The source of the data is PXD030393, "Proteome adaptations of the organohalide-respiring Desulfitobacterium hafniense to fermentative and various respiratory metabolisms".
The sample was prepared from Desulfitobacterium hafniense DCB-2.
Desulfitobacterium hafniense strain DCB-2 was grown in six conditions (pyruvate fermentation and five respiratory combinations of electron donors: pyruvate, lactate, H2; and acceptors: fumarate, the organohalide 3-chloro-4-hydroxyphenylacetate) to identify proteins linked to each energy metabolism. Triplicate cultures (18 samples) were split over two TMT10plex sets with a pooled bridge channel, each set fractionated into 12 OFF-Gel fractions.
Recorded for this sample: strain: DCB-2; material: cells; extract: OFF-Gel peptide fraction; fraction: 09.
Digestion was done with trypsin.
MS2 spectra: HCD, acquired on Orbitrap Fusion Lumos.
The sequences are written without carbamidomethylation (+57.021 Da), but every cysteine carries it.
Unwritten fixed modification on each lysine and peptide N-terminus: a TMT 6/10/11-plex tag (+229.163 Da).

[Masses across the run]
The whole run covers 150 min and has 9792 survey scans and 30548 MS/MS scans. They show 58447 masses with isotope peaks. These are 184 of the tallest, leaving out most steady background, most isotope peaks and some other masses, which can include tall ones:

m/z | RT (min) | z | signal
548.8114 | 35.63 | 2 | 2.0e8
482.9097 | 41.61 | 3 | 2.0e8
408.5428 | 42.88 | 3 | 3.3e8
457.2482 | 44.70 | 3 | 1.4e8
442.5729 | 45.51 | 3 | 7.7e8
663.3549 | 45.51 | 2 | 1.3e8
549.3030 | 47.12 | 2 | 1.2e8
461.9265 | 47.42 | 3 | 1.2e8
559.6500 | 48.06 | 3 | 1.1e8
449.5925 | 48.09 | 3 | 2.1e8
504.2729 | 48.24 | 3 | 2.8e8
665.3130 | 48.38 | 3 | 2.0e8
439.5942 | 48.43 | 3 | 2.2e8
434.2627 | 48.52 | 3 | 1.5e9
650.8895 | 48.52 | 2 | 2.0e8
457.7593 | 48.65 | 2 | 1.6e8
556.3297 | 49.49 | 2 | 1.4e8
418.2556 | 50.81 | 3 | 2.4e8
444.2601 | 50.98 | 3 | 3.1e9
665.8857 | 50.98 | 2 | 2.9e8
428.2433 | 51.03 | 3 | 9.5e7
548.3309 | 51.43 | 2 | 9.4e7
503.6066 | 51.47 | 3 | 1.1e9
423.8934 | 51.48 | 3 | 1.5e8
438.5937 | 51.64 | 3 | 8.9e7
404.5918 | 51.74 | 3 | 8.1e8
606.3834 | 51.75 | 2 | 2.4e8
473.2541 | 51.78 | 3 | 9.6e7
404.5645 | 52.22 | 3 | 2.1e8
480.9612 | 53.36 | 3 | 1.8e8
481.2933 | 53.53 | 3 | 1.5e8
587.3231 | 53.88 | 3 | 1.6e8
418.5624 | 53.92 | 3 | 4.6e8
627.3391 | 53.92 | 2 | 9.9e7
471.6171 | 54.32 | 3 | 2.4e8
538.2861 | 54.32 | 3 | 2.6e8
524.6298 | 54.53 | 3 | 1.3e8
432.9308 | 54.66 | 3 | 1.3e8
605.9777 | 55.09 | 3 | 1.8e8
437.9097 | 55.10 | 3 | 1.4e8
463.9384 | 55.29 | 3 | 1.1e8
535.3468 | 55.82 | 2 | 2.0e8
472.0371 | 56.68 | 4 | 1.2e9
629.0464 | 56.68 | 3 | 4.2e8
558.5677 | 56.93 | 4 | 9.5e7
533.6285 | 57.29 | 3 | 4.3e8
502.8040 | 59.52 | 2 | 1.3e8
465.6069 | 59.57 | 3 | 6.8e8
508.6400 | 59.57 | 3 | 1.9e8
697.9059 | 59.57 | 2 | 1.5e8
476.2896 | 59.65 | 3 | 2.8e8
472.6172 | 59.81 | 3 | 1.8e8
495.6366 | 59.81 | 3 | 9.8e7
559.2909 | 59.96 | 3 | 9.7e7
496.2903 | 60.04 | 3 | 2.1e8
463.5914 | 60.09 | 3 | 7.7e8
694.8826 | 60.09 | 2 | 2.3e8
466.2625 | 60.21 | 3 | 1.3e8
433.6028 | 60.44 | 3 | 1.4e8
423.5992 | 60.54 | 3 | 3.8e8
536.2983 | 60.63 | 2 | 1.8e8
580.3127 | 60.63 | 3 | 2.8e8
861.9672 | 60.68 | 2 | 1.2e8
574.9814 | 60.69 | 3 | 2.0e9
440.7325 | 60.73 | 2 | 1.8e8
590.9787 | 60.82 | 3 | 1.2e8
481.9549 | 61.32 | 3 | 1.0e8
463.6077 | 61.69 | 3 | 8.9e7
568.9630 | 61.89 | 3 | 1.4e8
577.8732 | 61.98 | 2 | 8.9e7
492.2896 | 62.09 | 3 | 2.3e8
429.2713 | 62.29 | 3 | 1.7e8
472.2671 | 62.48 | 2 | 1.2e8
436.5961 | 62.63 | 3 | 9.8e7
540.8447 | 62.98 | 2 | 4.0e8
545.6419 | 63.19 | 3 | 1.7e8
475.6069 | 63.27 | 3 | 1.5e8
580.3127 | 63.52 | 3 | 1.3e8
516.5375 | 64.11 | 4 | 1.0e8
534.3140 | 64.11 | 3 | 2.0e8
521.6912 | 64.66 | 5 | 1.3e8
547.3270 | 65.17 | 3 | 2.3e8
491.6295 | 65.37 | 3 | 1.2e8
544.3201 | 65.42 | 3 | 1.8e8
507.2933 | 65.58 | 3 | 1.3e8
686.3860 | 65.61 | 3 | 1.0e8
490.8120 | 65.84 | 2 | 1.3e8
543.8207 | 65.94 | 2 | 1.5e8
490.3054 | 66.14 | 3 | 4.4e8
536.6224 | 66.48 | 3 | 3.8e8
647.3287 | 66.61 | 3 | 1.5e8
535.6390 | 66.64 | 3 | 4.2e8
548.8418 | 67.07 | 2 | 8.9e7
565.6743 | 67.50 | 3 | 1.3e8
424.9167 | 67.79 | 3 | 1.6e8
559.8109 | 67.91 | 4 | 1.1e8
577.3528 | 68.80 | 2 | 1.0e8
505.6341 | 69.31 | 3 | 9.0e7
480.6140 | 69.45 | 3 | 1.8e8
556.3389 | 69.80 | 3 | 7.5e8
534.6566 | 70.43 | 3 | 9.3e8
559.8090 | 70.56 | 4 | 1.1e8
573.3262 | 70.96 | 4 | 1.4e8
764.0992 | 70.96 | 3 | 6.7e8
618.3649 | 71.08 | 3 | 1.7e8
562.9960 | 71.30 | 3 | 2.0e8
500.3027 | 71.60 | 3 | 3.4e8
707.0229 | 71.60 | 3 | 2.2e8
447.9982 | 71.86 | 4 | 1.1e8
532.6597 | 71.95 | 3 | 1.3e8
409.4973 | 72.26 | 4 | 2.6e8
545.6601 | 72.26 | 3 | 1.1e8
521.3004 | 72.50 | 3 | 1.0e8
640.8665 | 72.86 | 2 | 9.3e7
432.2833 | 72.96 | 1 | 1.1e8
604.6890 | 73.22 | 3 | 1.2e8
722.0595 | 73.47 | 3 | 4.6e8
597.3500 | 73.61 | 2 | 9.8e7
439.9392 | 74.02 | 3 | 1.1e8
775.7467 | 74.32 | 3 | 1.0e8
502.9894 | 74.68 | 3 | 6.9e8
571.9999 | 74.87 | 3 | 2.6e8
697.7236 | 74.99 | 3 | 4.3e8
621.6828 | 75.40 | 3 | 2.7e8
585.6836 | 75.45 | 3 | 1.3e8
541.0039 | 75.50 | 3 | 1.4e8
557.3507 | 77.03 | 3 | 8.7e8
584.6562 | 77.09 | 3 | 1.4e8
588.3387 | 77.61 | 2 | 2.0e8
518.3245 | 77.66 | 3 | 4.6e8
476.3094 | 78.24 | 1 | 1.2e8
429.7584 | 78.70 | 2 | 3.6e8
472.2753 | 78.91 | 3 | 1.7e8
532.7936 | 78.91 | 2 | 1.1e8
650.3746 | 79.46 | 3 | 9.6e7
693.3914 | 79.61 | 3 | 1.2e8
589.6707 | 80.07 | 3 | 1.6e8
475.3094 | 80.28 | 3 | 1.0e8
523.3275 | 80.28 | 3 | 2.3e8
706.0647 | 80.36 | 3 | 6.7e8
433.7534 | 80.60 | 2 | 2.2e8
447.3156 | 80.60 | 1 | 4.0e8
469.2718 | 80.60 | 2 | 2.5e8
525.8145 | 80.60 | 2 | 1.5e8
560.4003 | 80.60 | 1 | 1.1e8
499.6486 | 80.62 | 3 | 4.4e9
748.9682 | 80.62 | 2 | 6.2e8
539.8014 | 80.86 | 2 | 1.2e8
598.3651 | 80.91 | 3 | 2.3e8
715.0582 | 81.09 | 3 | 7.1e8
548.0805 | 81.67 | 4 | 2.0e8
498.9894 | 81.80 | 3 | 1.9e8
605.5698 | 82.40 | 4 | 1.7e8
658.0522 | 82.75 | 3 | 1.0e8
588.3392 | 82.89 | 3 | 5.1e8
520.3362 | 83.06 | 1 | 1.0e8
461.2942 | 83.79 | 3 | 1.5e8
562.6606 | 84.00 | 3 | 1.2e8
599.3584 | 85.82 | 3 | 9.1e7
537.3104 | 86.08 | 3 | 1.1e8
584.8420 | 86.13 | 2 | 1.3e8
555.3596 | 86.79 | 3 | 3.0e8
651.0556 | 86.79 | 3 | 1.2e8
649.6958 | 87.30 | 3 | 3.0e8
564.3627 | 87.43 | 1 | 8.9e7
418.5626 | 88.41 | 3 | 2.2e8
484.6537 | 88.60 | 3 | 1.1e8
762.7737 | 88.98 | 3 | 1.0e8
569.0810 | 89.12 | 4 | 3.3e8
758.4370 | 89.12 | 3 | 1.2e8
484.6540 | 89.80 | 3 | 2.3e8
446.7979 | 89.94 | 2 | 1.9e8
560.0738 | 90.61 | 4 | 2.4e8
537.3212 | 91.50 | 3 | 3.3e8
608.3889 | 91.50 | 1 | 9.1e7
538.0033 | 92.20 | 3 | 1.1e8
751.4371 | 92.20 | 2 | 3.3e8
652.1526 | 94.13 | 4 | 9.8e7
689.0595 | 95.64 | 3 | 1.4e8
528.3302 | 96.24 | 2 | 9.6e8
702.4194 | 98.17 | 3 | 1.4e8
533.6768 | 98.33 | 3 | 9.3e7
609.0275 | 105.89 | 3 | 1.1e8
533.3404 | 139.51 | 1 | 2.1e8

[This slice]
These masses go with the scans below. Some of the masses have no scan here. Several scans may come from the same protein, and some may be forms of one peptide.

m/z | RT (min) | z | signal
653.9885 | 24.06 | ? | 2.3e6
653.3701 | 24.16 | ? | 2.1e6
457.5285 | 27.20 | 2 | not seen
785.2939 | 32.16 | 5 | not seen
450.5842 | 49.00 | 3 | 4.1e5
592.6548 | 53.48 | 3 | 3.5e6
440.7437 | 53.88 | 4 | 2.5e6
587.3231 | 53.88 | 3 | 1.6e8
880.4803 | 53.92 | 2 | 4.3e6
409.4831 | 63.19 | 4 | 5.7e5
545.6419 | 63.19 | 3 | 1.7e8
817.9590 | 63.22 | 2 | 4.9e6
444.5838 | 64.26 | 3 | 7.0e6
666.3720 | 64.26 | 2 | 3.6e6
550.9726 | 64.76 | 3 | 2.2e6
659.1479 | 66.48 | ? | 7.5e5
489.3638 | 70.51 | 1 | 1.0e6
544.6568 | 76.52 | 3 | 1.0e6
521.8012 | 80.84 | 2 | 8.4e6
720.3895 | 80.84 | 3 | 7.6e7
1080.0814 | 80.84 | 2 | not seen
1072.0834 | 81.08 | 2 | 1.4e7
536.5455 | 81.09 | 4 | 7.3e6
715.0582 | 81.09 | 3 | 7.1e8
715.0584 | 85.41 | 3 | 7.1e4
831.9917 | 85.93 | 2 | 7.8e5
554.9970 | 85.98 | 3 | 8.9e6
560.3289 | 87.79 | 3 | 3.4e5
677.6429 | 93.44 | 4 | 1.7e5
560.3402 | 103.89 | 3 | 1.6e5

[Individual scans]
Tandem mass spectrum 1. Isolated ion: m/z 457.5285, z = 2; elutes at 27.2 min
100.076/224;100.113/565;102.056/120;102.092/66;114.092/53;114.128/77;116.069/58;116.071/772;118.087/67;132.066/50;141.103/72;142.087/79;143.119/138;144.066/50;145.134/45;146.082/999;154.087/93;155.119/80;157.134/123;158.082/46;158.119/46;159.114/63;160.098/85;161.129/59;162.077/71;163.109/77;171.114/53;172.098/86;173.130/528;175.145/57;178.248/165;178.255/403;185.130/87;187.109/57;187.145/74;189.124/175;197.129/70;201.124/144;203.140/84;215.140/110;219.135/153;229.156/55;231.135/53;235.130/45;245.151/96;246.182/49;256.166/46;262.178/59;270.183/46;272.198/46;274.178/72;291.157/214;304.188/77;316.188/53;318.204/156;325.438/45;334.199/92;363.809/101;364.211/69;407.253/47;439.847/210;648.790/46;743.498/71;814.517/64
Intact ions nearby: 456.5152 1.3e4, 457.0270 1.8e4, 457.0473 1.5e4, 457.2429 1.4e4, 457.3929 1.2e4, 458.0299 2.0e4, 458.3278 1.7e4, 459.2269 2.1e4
Putative peptide: none found

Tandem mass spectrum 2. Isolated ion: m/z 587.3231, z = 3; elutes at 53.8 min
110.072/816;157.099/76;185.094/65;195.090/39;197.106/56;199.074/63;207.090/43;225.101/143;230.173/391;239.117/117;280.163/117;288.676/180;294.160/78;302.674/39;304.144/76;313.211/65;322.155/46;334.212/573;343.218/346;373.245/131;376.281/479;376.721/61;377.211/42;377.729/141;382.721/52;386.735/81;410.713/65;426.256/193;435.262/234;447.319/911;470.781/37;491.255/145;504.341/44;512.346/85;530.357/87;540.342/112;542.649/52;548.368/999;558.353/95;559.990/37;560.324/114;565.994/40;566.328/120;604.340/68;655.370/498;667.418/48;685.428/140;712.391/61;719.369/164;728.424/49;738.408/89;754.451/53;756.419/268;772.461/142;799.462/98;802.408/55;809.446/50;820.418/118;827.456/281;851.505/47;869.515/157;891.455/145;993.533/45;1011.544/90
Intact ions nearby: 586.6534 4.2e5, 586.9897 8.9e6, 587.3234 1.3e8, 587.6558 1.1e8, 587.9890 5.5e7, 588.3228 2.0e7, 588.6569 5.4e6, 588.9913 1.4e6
Putative peptide: M[Oxidation]NIDTAPSHTAK (0.99)
Assigned peaks:
376.281,y1
447.319,y2
548.368,y3
685.428,y4
343.218,y4++
772.461,y5
386.735,y5++
869.515,y6
435.262,y6++
470.781,y7++
377.211,b1
491.255,b2
604.340,b3
719.369,b4
820.418,b5
891.455,b6
530.357,y3-H2O
667.418,y4-H2O
334.212,y4-H2O++
754.451,y5-H2O
377.729,y5-H2O++
851.505,y6-H2O
426.256,y6-H2O++
540.342,b3-CH4SO
655.370,b4-CH4SO
756.419,b5-CH4SO
802.408,b5-H2O
827.456,b6-CH4SO
1011.544,b8-CH4SO
565.994,precursor-CH4SO+++
157.099,PS-CO internal
185.094,PS internal
197.106,SH-CO internal
207.090,SH-H2O internal
225.101,SH internal
239.117,HT internal
304.144,PSH-H2O internal
322.155,PSH internal
110.072,immonium H
230.173,whole tag

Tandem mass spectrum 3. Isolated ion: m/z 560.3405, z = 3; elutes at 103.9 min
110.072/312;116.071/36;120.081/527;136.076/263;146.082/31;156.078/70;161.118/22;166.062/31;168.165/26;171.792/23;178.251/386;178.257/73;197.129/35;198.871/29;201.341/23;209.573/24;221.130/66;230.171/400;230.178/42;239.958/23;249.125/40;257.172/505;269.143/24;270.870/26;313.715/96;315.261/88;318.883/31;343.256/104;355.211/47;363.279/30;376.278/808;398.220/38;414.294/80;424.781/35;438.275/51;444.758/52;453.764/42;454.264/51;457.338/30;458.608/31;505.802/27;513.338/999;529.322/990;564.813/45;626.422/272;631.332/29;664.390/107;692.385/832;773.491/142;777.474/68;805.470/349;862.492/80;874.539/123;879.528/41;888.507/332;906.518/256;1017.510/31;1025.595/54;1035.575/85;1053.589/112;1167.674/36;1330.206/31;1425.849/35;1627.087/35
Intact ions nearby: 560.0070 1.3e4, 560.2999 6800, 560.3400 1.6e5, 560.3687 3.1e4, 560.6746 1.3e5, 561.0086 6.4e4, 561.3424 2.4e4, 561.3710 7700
Putative peptide: IADYITFIHK (0.99)
Assigned peaks:
376.278,y1
513.338,y2
257.172,y2++
626.422,y3
313.715,y3++
773.491,y4
874.539,y5
343.256,b1
414.294,b2
529.322,b3
692.385,b4
805.470,b5
906.518,b6
1053.589,b7
888.507,b6-H2O
1035.575,b7-H2O
315.261,a1
664.390,a4
777.474,a5
1025.595,a7
221.130,TF-CO internal
249.125,TF internal
398.220,FIH internal
110.072,immonium H
120.081,immonium F
136.076,immonium Y
230.171,whole tag

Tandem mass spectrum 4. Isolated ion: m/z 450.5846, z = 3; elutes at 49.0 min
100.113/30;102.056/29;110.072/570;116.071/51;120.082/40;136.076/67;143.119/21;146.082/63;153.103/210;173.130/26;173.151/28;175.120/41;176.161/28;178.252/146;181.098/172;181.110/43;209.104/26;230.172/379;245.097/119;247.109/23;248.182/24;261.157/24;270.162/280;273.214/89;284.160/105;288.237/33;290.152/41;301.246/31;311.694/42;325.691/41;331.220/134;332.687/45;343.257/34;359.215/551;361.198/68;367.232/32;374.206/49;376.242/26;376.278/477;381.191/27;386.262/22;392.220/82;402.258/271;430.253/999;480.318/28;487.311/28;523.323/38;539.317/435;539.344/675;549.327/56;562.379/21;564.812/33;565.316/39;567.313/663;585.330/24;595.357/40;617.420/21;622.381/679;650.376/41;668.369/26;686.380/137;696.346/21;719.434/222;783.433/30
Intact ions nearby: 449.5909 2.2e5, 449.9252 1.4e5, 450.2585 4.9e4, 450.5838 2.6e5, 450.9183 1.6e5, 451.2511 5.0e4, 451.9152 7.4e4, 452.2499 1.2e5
Putative peptide: EAHPM[Oxidation]YK (0.99)
Assigned peaks:
376.278,y1
539.344,y2
686.380,y3
783.433,y4
392.220,y4++
359.215,b1
430.253,b2
567.313,b3
284.160,b3++
332.687,b4++
622.381,y3-CH4SO
668.369,y3-H2O
719.434,y4-CH4SO
331.220,a1
402.258,a2
539.317,a3
181.110,AH-CO internal
209.104,AH internal
245.097,PM[Oxidation] internal
102.056,immonium E
110.072,immonium H
136.076,immonium Y
230.172,whole tag

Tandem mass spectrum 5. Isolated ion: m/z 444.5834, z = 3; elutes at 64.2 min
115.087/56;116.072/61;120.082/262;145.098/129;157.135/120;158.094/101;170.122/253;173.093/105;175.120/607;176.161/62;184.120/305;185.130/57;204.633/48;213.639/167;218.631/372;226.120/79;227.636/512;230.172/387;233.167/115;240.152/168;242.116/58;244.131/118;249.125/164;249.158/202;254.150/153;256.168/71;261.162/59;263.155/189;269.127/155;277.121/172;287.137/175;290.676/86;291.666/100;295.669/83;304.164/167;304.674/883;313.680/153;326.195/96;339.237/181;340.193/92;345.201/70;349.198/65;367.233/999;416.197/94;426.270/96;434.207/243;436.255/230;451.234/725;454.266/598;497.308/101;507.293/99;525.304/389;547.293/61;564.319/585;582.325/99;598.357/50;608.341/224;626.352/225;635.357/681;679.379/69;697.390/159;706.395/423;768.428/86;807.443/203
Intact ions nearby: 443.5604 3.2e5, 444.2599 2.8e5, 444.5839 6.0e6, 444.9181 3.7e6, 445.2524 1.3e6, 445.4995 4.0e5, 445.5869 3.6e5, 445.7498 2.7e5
Putative peptide: HSATAALFER (0.99)
Assigned peaks:
175.120,y1
304.164,y2
451.234,y3
226.120,y3++
564.319,y4
635.357,y5
706.395,y6
807.443,y7
367.233,b1
184.120,b1++
454.266,b2
227.636,b2++
525.304,b3
263.155,b3++
626.352,b4
313.680,b4++
697.390,b5
349.198,b5++
768.428,b6
158.094,y1-NH3
287.137,y2-NH3
434.207,y3-NH3
547.293,y4-NH3
436.255,b2-H2O
218.631,b2-H2O++
507.293,b3-H2O
254.150,b3-H2O++
608.341,b4-H2O
304.674,b4-H2O++
679.379,b5-H2O
340.193,b5-H2O++
339.237,a1
426.270,a2
497.308,a3
598.357,a4
145.098,AT-CO internal
157.135,AL-CO internal
173.093,AT internal
185.130,AL internal
233.167,LF-CO internal
244.131,ATA internal
249.125,FE-CO internal
256.168,AAL internal
261.162,LF internal
277.121,FE internal
120.082,immonium F
230.172,whole tag

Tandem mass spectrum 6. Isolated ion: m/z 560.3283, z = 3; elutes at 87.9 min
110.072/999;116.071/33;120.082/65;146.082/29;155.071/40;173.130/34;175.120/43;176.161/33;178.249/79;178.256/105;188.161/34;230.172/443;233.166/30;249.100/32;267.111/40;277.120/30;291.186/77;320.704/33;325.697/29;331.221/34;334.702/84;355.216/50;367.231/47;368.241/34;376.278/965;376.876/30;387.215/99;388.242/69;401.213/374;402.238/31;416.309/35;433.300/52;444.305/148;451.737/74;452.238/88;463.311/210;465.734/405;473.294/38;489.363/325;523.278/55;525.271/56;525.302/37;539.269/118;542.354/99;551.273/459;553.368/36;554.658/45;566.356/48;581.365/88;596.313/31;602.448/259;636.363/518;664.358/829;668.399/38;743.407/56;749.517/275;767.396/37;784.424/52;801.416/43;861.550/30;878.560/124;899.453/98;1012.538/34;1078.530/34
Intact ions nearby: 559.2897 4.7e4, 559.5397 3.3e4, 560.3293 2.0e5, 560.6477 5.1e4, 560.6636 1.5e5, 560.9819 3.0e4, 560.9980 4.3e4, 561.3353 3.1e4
Putative peptide: GTM[Dioxidation]LHEFLIK (0.90)
Assigned peaks:
376.278,y1
489.363,y2
602.448,y3
749.517,y4
878.560,y5
388.242,b2
551.273,b3
664.358,b4
801.416,b5
401.213,b5++
465.734,b6++
539.269,b7++
523.278,a3
636.363,a4
554.658,precursor-NH3+++
249.100,HE-H2O internal
267.111,HE internal
277.120,EF internal
110.072,immonium H
120.082,immonium F
230.172,whole tag

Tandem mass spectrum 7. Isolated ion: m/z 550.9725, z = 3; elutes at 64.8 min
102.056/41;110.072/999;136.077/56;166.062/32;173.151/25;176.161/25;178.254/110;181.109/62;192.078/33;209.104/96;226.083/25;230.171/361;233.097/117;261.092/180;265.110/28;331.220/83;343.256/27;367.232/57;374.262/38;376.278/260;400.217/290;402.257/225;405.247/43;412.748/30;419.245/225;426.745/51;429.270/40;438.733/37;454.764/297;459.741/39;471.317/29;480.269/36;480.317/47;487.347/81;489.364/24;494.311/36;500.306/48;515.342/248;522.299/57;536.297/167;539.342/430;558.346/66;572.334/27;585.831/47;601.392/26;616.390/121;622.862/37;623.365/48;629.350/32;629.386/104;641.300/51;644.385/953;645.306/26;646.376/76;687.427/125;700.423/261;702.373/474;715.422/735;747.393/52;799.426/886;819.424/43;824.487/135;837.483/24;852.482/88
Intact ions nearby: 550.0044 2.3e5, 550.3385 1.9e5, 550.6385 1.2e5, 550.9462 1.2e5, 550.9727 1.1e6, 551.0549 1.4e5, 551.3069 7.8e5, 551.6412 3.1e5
Putative peptide: TALEAHPM[Dioxidation]YK (0.90)
Assigned peaks:
376.278,y1
539.342,y2
702.373,y3
799.426,y4
400.217,y4++
331.220,b1
402.257,b2
515.342,b3
644.385,b4
715.422,b5
852.482,b6
426.745,b6++
374.262,a2
487.347,a3
616.390,a4
687.427,a5
824.487,a6
181.109,AH-CO internal
209.104,AH internal
233.097,PM[Dioxidation]-CO internal
261.092,PM[Dioxidation] internal
102.056,immonium E
110.072,immonium H
136.077,immonium Y
230.171,whole tag

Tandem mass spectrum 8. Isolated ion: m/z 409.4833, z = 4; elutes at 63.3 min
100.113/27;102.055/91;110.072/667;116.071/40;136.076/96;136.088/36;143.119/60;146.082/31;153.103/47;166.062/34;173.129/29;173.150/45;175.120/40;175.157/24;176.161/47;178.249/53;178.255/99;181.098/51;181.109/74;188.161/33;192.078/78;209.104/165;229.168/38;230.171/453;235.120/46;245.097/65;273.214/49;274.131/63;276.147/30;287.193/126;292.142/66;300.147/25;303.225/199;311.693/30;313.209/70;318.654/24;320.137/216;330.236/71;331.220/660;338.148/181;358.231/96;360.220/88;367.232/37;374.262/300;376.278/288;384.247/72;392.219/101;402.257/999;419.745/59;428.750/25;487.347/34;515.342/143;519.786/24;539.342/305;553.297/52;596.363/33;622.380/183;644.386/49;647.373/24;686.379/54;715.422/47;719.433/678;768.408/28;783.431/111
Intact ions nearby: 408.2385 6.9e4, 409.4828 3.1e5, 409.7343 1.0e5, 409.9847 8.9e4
Against scan 4, this peptide measures about 285.17 Da heavier. Shared peaks include that scan's y1, y2, y3, y4 and y4++. Shifted by that mass: scan 4's b1 to 644.386 (b4 here), b2 to 715.422 (b5 here).
Putative peptide: TALEAHPM[Oxidation]YK (0.99)
Assigned peaks:
376.278,y1
539.342,y2
686.379,y3
783.431,y4
392.219,y4++
331.220,b1
402.257,b2
515.342,b3
644.386,b4
715.422,b5
622.380,y3-CH4SO
719.433,y4-CH4SO
360.220,y4-CH4SO++
384.247,b2-H2O
303.225,a1
374.262,a2
487.347,a3
181.109,AH-CO internal
209.104,AH internal
235.120,HP internal
245.097,PM[Oxidation] internal
320.137,EAH-H2O internal
338.148,EAH internal
102.055,immonium E
110.072,immonium H
136.076,immonium Y
230.171,whole tag

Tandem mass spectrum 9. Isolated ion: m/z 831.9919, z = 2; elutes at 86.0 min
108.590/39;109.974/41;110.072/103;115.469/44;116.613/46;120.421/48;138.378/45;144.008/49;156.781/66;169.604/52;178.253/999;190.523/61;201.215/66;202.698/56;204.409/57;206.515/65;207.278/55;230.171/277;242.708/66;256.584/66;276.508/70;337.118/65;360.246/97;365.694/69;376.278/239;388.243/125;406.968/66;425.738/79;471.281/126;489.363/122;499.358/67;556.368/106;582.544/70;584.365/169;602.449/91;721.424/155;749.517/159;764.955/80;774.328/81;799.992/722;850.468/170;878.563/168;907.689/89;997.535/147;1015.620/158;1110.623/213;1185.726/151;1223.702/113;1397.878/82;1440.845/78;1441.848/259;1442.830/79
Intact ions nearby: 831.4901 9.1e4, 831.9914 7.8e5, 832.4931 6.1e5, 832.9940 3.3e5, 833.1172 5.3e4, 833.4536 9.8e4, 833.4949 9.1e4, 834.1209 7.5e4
Compared with scan 6, the neutral mass is about 15.99 Da lighter. Recurring here: scan 6's b2, y1, y2, y3, y4 and y5.
Putative peptide: GTM[Oxidation]LHEFLIK (0.99)
Assigned peaks:
376.278,y1
489.363,y2
602.449,y3
749.517,y4
878.563,y5
1015.620,y6
388.243,b2
471.281,b3-CH4SO
584.365,b4-CH4SO
721.424,b5-CH4SO
850.468,b6-CH4SO
997.535,b7-CH4SO
1110.623,b8-CH4SO
1223.702,b9-CH4SO
360.246,a2
799.992,precursor-CH4SO++
110.072,immonium H
230.171,whole tag

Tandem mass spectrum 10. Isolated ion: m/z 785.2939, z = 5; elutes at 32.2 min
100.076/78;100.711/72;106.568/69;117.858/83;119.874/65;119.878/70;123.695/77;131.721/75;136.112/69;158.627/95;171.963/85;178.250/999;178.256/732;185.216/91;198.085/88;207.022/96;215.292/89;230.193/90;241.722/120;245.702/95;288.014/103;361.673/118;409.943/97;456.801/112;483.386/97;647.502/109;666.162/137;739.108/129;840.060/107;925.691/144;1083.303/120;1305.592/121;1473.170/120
Putative peptide: none found

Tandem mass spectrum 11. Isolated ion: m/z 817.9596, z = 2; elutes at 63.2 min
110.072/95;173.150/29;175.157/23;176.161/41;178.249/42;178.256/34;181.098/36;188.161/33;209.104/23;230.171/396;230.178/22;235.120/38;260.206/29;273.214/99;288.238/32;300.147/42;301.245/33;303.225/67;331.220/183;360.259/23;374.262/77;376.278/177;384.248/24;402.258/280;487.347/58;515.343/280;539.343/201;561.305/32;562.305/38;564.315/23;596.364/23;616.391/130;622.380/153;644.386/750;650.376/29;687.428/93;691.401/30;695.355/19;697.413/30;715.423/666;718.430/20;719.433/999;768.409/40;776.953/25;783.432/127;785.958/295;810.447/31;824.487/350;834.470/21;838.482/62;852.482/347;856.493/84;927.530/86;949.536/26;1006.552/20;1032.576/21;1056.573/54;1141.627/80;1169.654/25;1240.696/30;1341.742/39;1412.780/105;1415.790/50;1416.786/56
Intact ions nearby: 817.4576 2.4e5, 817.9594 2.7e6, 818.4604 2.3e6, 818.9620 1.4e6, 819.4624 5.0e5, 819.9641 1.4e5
Same neutral mass as scan 8, in a different charge state and at about the same time. Recurring here: scan 8's b1, b2, b3, b4, b5, y1, y2 and y4.
Putative peptide: TALEAHPM[Oxidation]YK (0.99)
Assigned peaks:
376.278,y1
539.343,y2
783.432,y4
331.220,b1
402.258,b2
515.343,b3
644.386,b4
715.423,b5
852.482,b6
949.536,b7
622.380,y3-CH4SO
719.433,y4-CH4SO
856.493,y5-CH4SO
927.530,y6-CH4SO
1056.573,y7-CH4SO
1169.654,y8-CH4SO
1240.696,y9-CH4SO
384.248,b2-H2O
697.413,b5-H2O
834.470,b6-H2O
1032.576,b8-CH4SO
303.225,a1
374.262,a2
487.347,a3
616.391,a4
687.428,a5
824.487,a6
785.958,precursor-CH4SO++
209.104,AH internal
235.120,HP internal
110.072,immonium H
230.171,whole tag

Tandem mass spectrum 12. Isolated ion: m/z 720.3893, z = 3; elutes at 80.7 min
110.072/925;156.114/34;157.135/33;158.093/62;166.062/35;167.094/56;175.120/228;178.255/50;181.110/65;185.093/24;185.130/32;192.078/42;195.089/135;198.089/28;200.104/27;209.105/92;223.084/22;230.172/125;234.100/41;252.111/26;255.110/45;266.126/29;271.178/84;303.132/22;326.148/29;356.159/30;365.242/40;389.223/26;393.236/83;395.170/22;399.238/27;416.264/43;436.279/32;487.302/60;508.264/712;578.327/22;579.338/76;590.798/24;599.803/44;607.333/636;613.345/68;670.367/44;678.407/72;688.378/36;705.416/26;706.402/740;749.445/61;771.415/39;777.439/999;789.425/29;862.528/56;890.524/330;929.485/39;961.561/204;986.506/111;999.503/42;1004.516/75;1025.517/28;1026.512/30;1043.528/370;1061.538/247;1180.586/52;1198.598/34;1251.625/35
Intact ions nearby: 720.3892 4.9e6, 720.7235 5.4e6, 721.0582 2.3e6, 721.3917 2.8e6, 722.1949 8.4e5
Putative peptide: no confident match

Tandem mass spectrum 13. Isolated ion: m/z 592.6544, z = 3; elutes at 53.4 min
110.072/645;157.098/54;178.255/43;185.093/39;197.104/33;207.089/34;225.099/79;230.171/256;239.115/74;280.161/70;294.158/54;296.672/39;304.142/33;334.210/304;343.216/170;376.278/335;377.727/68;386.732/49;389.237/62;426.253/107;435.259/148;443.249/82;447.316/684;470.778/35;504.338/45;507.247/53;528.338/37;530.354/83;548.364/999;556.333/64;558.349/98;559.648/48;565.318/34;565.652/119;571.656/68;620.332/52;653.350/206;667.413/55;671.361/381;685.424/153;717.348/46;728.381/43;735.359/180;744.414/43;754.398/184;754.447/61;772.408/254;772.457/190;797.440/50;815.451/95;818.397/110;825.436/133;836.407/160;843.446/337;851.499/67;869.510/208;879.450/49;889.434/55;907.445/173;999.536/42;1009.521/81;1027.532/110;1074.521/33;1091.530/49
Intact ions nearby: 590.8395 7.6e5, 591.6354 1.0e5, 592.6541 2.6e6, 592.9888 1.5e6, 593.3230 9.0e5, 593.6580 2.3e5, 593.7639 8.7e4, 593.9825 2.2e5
Relative to scan 2, the neutral mass is about 15.99 Da heavier. Recurring here: that scan's y3, y4, y4++, y5, y5++, y6, y6++ and y7++. Moved by the same mass: scan 2's b2 to 507.247, b3 to 620.332, b4 to 735.359, b5 to 836.407, b6 to 907.445.
Putative peptide: M[Dioxidation]NIDTAPSHTAK (0.90)
Assigned peaks:
376.278,y1
447.316,y2
548.364,y3
685.424,y4
343.216,y4++
772.457,y5
386.732,y5++
869.510,y6
435.259,y6++
470.778,y7++
507.247,b2
620.332,b3
735.359,b4
836.407,b5
907.445,b6
1091.530,b8
530.354,y3-H2O
667.413,y4-H2O
334.210,y4-H2O++
754.447,y5-H2O
377.727,y5-H2O++
851.499,y6-H2O
426.253,y6-H2O++
717.348,b4-H2O
818.397,b5-H2O
889.434,b6-H2O
879.450,a6
157.098,PS-CO internal
185.093,PS internal
197.104,SH-CO internal
207.089,SH-H2O internal
225.099,SH internal
239.115,HT internal
110.072,immonium H
230.171,whole tag

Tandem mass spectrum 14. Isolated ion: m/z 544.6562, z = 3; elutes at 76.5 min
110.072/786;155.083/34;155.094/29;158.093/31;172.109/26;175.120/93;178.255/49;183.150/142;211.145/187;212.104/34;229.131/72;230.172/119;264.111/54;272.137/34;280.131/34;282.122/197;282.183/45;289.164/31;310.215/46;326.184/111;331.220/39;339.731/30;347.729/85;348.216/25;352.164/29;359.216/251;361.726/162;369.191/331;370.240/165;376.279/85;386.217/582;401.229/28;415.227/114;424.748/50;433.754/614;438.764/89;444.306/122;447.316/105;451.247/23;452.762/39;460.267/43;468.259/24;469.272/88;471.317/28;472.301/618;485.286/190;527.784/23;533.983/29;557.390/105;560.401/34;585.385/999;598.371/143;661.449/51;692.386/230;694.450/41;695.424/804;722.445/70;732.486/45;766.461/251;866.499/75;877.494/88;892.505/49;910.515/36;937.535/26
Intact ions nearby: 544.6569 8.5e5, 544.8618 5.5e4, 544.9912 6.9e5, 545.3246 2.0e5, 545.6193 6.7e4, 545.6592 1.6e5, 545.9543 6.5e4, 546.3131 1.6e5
Putative peptide: unknown

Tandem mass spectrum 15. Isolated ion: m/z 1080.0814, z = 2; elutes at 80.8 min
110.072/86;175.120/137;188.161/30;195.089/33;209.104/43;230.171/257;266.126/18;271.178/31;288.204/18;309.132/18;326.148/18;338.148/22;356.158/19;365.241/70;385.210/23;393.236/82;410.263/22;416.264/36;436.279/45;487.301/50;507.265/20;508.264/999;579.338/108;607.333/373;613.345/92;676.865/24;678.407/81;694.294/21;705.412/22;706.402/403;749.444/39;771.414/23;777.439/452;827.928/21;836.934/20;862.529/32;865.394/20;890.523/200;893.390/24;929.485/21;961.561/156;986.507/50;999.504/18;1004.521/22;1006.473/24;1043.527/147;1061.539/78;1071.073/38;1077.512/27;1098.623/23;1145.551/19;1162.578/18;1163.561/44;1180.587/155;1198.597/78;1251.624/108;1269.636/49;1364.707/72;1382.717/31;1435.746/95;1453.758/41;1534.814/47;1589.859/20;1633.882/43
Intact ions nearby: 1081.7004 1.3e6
Putative peptide: unknown

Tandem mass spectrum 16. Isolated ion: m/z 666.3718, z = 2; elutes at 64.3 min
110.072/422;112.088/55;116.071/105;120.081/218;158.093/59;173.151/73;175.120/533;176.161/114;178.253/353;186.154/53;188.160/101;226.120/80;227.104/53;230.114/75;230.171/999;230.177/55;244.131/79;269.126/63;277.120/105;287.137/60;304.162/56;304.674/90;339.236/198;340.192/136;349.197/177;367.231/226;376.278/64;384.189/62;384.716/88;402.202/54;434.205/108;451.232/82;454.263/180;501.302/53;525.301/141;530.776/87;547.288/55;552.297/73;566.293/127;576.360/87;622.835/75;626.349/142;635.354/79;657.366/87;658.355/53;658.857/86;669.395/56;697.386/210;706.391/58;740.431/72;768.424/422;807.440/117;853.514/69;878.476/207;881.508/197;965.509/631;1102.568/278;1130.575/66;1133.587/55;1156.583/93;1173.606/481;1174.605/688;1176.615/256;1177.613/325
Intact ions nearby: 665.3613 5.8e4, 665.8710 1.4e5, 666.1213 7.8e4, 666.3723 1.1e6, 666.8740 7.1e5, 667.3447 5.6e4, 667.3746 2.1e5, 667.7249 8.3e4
Same neutral mass as scan 5, in a different charge state and at about the same time. Recurring here: scan 5's b5++, b6, y1, y2, y3, y5, y6 and y7.
Putative peptide: HSATAALFER (0.99)
Assigned peaks:
175.120,y1
304.162,y2
451.232,y3
635.354,y5
706.391,y6
807.440,y7
878.476,y8
965.509,y9
367.231,b1
454.263,b2
525.301,b3
626.349,b4
697.386,b5
349.197,b5++
768.424,b6
384.716,b6++
881.508,b7
158.093,y1-NH3
287.137,y2-NH3
434.205,y3-NH3
547.288,y4-NH3
340.192,b5-H2O++
339.236,a1
669.395,a5
740.431,a6
853.514,a7
657.366,precursor-H2O++
226.120,ATA-H2O internal
244.131,ATA internal
277.120,FE internal
110.072,immonium H
112.088,immonium R-NH3
120.081,immonium F
230.171,whole tag

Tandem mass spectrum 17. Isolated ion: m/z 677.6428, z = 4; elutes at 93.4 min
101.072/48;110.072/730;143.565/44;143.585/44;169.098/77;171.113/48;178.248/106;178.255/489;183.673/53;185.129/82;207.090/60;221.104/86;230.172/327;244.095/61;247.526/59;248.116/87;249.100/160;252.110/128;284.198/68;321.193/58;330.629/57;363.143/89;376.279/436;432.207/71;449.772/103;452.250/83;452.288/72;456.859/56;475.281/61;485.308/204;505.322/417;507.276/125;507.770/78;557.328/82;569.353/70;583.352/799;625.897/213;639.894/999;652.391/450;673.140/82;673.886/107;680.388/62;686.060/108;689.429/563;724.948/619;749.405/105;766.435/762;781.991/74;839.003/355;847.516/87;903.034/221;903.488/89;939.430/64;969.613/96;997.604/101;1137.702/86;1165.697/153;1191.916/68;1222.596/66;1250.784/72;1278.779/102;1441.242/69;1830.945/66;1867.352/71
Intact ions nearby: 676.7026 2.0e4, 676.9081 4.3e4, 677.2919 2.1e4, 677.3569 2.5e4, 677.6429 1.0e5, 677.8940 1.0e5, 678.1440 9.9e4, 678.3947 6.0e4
Putative peptide: STRPINVPAIVALDQHNFEK (0.99)
Assigned peaks:
376.279,y1
505.322,y2
652.391,y3
766.435,y4
903.488,y5
452.250,y5++
449.772,b6++
997.604,b7
1165.697,b9
583.352,b9++
1278.779,b10
639.894,b10++
689.429,b11++
724.948,b12++
839.003,b14++
903.034,b15++
686.060,b17+++
749.405,y4-NH3
507.276,y6-H2O++
507.770,y6-NH3++
557.328,b3-NH3
969.613,a7
1137.702,a9
1250.784,a10
673.140,precursor-H2O++++
169.098,PA internal
171.113,VA internal
185.129,AI internal
244.095,DQ internal
252.110,HN internal
284.198,AIV internal
452.288,PAIVA internal
101.072,immonium Q
110.072,immonium H
230.172,whole tag

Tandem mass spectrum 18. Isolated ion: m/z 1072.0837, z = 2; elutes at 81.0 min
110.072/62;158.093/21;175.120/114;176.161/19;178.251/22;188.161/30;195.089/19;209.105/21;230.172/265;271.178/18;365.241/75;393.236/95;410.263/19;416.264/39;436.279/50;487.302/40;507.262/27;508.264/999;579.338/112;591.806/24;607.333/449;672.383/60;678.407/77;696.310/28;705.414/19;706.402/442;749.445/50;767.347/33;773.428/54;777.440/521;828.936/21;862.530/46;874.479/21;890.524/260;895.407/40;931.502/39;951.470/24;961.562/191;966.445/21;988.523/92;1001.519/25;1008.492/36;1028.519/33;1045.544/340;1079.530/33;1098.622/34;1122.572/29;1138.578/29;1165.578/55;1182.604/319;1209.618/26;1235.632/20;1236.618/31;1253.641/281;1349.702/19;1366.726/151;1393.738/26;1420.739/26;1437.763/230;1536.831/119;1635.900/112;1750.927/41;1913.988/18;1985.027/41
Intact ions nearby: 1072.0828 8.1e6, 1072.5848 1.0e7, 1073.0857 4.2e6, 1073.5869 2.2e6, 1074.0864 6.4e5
Putative peptide: YDVVALAHGGGTTGQAGALR (0.99)
Assigned peaks:
175.120,y1
416.264,y4
487.302,y5
672.383,y7
773.428,y8
874.479,y9
931.502,y10
988.523,y11
1045.544,y12
1182.604,y13
591.806,y13++
1253.641,y14
1366.726,y15
1437.763,y16
1536.831,y17
1635.900,y18
1750.927,y19
393.236,b1
508.264,b2
607.333,b3
706.402,b4
777.440,b5
890.524,b6
961.562,b7
1098.622,b8
828.936,b15++
158.093,y1-NH3
271.178,y2-NH3
1028.519,y12-NH3
1165.578,y13-NH3
1235.632,y14-H2O
1236.618,y14-NH3
1349.702,y15-NH3
1420.739,y16-NH3
365.241,a1
579.338,a3
678.407,a4
749.445,a5
862.530,a6
195.089,HG internal
209.105,AH internal
110.072,immonium H
230.172,whole tag

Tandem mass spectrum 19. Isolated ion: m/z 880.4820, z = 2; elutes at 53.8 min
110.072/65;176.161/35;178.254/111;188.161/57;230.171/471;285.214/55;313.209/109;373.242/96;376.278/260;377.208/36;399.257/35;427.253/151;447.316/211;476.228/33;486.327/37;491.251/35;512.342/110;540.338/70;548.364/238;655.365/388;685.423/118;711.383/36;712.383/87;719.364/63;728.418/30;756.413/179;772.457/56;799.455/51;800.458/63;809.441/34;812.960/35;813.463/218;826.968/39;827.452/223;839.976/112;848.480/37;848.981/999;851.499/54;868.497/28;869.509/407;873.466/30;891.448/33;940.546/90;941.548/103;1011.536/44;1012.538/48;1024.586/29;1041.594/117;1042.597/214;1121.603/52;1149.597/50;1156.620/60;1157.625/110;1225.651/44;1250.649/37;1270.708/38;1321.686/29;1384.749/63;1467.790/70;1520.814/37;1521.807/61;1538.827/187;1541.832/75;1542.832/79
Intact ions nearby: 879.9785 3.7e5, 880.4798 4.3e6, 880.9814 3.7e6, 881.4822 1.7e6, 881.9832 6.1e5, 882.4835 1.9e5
Same neutral mass as scan 2, in a different charge state and at about the same time. Shared peaks include that scan's b4, b6, y1, y2, y3, y4, y5 and y6.
Putative peptide: M[Oxidation]NIDTAPSHTAK (0.99)
Assigned peaks:
376.278,y1
447.316,y2
548.364,y3
685.423,y4
772.457,y5
869.509,y6
940.546,y7
1041.594,y8
1156.620,y9
377.208,b1
491.251,b2
719.364,b4
891.448,b6
851.499,y6-H2O
427.253,b2-CH4SO
540.338,b3-CH4SO
655.365,b4-CH4SO
756.413,b5-CH4SO
827.452,b6-CH4SO
1011.536,b8-CH4SO
848.480,precursor-CH4SO++
110.072,immonium H
230.171,whole tag
941.548,y7 M+1
1012.538,b8-CH4SO M+1

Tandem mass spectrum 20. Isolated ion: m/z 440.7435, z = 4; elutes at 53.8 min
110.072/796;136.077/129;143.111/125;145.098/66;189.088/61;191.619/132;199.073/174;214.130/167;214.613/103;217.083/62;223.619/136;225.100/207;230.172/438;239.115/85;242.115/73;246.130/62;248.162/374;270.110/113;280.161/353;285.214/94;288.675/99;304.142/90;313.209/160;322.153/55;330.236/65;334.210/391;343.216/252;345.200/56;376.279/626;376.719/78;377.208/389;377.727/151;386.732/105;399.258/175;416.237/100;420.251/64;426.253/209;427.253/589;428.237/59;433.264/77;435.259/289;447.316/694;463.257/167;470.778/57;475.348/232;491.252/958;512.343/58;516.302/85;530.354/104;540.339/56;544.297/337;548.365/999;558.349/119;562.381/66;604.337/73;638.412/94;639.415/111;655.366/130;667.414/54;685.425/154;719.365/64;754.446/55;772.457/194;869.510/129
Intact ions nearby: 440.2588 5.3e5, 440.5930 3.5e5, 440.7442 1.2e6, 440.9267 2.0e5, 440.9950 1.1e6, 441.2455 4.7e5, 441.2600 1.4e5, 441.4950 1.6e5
Same neutral mass as scan 2, at another charge and at about the same time. Recurring here: that scan's y3, y4, y4++, y5, y5++, y6, y6++ and y7++.
Putative peptide: M[Oxidation]NIDTAPSHTAK (0.99)
Assigned peaks:
376.279,y1
447.316,y2
548.365,y3
685.425,y4
343.216,y4++
772.457,y5
386.732,y5++
869.510,y6
435.259,y6++
470.778,y7++
377.208,b1
491.252,b2
604.337,b3
719.365,b4
530.354,y3-H2O
667.414,y4-H2O
334.210,y4-H2O++
754.446,y5-H2O
377.727,y5-H2O++
426.253,y6-H2O++
427.253,b2-CH4SO
540.339,b3-CH4SO
655.366,b4-CH4SO
463.257,a2
189.088,DT-CO internal
199.073,DT-H2O internal
217.083,DT internal
225.100,SH internal
239.115,HT internal
304.142,PSH-H2O internal
322.153,PSH internal
110.072,immonium H
230.172,whole tag

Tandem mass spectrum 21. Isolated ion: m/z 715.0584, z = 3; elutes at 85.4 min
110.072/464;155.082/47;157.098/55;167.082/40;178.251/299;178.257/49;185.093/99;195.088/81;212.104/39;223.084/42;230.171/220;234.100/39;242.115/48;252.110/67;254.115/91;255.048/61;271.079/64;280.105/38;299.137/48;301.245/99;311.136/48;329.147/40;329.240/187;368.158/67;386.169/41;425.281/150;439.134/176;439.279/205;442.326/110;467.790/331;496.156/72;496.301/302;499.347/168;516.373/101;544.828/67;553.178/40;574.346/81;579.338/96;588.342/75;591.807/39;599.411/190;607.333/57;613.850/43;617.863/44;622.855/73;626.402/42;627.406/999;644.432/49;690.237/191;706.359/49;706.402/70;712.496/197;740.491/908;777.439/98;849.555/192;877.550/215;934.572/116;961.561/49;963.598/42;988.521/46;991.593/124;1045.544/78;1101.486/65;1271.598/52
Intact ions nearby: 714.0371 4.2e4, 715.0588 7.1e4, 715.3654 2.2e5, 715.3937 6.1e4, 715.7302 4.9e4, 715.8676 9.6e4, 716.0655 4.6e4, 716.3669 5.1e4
Same neutral mass as scan 18, in a different charge state, but 4 min later. Shared peaks include that scan's b3, b4, b5, b7, y11, y12 and y13++.
Putative peptide: YDVVALAHGGGTTGQAGALR (0.90)
Assigned peaks:
988.521,y11
1045.544,y12
591.807,y13++
607.333,b3
706.402,b4
777.439,b5
961.561,b7
579.338,a3
110.072,immonium H
230.171,whole tag

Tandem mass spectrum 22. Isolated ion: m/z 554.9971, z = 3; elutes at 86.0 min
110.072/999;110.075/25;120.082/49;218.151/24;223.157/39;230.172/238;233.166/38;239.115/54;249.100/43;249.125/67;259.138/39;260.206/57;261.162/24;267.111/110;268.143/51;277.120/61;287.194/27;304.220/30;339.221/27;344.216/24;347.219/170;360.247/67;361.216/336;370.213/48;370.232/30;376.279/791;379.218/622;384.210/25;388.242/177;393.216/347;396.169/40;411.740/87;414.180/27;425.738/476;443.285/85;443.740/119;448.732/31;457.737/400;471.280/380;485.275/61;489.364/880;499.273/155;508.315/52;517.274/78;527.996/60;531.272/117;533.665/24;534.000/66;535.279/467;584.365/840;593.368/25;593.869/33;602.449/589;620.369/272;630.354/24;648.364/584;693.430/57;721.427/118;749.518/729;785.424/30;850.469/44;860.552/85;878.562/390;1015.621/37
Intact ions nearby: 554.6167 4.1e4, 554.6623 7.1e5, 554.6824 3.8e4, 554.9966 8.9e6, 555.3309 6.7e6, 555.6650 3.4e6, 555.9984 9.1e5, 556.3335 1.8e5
The same neutral mass as scan 9, at another charge and at about the same time. Shared peaks include that scan's b2, y1, y2, y3, y4, y5 and y6.
Putative peptide: GTM[Oxidation]LHEFLIK (0.99)
Assigned peaks:
376.279,y1
489.364,y2
602.449,y3
749.518,y4
878.562,y5
1015.621,y6
508.315,y6++
287.194,b1
388.242,b2
535.279,b3
648.364,b4
785.424,b5
393.216,b5++
457.737,b6++
531.272,b7++
860.552,y5-H2O
370.232,b2-H2O
471.280,b3-CH4SO
517.274,b3-H2O
584.365,b4-CH4SO
630.354,b4-H2O
721.427,b5-CH4SO
384.210,b5-H2O++
850.469,b6-CH4SO
448.732,b6-H2O++
360.247,a2
620.369,a4
533.665,precursor-CH4SO+++
233.166,FL-CO internal
239.115,HE-CO internal
249.100,HE-H2O internal
249.125,EF-CO internal
261.162,FL internal
267.111,HE internal
277.120,EF internal
396.169,HEF-H2O internal
414.180,HEF internal
110.072,immonium H
120.082,immonium F
230.172,whole tag

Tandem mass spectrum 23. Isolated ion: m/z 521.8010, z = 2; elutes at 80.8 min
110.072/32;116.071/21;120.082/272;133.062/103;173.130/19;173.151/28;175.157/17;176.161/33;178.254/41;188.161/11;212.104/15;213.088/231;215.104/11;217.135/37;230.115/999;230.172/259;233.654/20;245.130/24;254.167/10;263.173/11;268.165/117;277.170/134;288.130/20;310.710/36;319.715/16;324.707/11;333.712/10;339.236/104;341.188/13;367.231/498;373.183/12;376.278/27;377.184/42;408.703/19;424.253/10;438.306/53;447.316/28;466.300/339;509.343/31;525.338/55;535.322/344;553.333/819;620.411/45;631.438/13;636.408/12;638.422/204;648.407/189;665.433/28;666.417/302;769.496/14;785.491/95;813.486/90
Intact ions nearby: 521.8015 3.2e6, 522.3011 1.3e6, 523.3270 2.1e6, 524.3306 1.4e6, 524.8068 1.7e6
Putative peptide: HVSIFPN (0.99)
Assigned peaks:
133.062,y1
230.115,y2
377.184,y3
367.231,b1
466.300,b2
553.333,b3
666.417,b4
333.712,b4++
813.486,b5
212.104,y2-H2O
213.088,y2-NH3
535.322,b3-H2O
648.407,b4-H2O
324.707,b4-H2O++
339.236,a1
438.306,a2
525.338,a3
638.422,a4
785.491,a5
217.135,FP-CO internal
245.130,FP internal
110.072,immonium H
120.082,immonium F
230.172,whole tag

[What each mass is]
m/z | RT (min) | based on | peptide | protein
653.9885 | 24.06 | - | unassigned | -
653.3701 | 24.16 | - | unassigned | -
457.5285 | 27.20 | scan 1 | unassigned | -
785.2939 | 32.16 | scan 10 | unassigned | -
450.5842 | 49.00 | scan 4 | EAHPM[Oxidation]YK | Cephalosporin hydroxylase (B8FTV0)
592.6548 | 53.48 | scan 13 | M[Dioxidation]NIDTAPSHTAK | Cephalosporin hydroxylase (B8FTV0)
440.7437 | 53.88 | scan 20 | M[Oxidation]NIDTAPSHTAK | Cephalosporin hydroxylase (B8FTV0)
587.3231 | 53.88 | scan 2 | M[Oxidation]NIDTAPSHTAK | Cephalosporin hydroxylase (B8FTV0)
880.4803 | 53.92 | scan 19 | M[Oxidation]NIDTAPSHTAK | Cephalosporin hydroxylase (B8FTV0)
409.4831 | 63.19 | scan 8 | TALEAHPM[Oxidation]YK | Cephalosporin hydroxylase (B8FTV0)
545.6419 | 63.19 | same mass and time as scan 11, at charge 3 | TALEAHPM[Oxidation]YK | Cephalosporin hydroxylase (B8FTV0)
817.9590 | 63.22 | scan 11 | TALEAHPM[Oxidation]YK | Cephalosporin hydroxylase (B8FTV0)
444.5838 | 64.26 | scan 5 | HSATAALFER | uvrB
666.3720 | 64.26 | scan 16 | HSATAALFER | uvrB
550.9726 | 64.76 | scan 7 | TALEAHPM[Dioxidation]YK | Cephalosporin hydroxylase (B8FTV0)
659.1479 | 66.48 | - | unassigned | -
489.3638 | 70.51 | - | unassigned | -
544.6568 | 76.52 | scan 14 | unassigned | -
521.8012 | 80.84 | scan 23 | HVSIFPN | uvrB
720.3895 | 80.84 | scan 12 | unassigned | -
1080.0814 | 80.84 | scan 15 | unassigned | -
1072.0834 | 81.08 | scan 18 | YDVVALAHGGGTTGQAGALR | rpsI
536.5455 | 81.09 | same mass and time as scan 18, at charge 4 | YDVVALAHGGGTTGQAGALR | rpsI
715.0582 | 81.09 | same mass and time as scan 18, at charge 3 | YDVVALAHGGGTTGQAGALR | rpsI
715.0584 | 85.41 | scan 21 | YDVVALAHGGGTTGQAGALR | rpsI
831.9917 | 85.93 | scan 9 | GTM[Oxidation]LHEFLIK | Aliphatic sulfonates family ABC transporter, periplsmic ligand-binding protein (B8FQX1)
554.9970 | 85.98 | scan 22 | GTM[Oxidation]LHEFLIK | Aliphatic sulfonates family ABC transporter, periplsmic ligand-binding protein (B8FQX1)
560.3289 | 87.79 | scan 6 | GTM[Dioxidation]LHEFLIK | Aliphatic sulfonates family ABC transporter, periplsmic ligand-binding protein (B8FQX1)
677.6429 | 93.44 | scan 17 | STRPINVPAIVALDQHNFEK | Aliphatic sulfonates family ABC transporter, periplsmic ligand-binding protein (B8FQX1)
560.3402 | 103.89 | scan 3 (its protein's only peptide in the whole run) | IADYITFIHK | ABC transporter related (B8FSU6) (rests on one peptide)

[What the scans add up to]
- Scans 2, 4, 7, 8, 11, 13, 19 and 20: 3 peptides of Cephalosporin hydroxylase (Dhaf_4184, B8FTV0). These scans cover residues 19-30 and 120-129 of its 250 residues.
- Scans 5, 16 and 23: 2 peptides of UvrABC system protein B (uvrB, B8FYX8). These scans cover residues 122-131 and 238-244 of its 683 residues.
- Scans 6, 9, 17 and 22: 2 peptides of Aliphatic sulfonates family ABC transporter, periplsmic ligand-binding protein (Dhaf_3641, B8FQX1). These scans cover residues 48-67 and 156-165 of its 333 residues.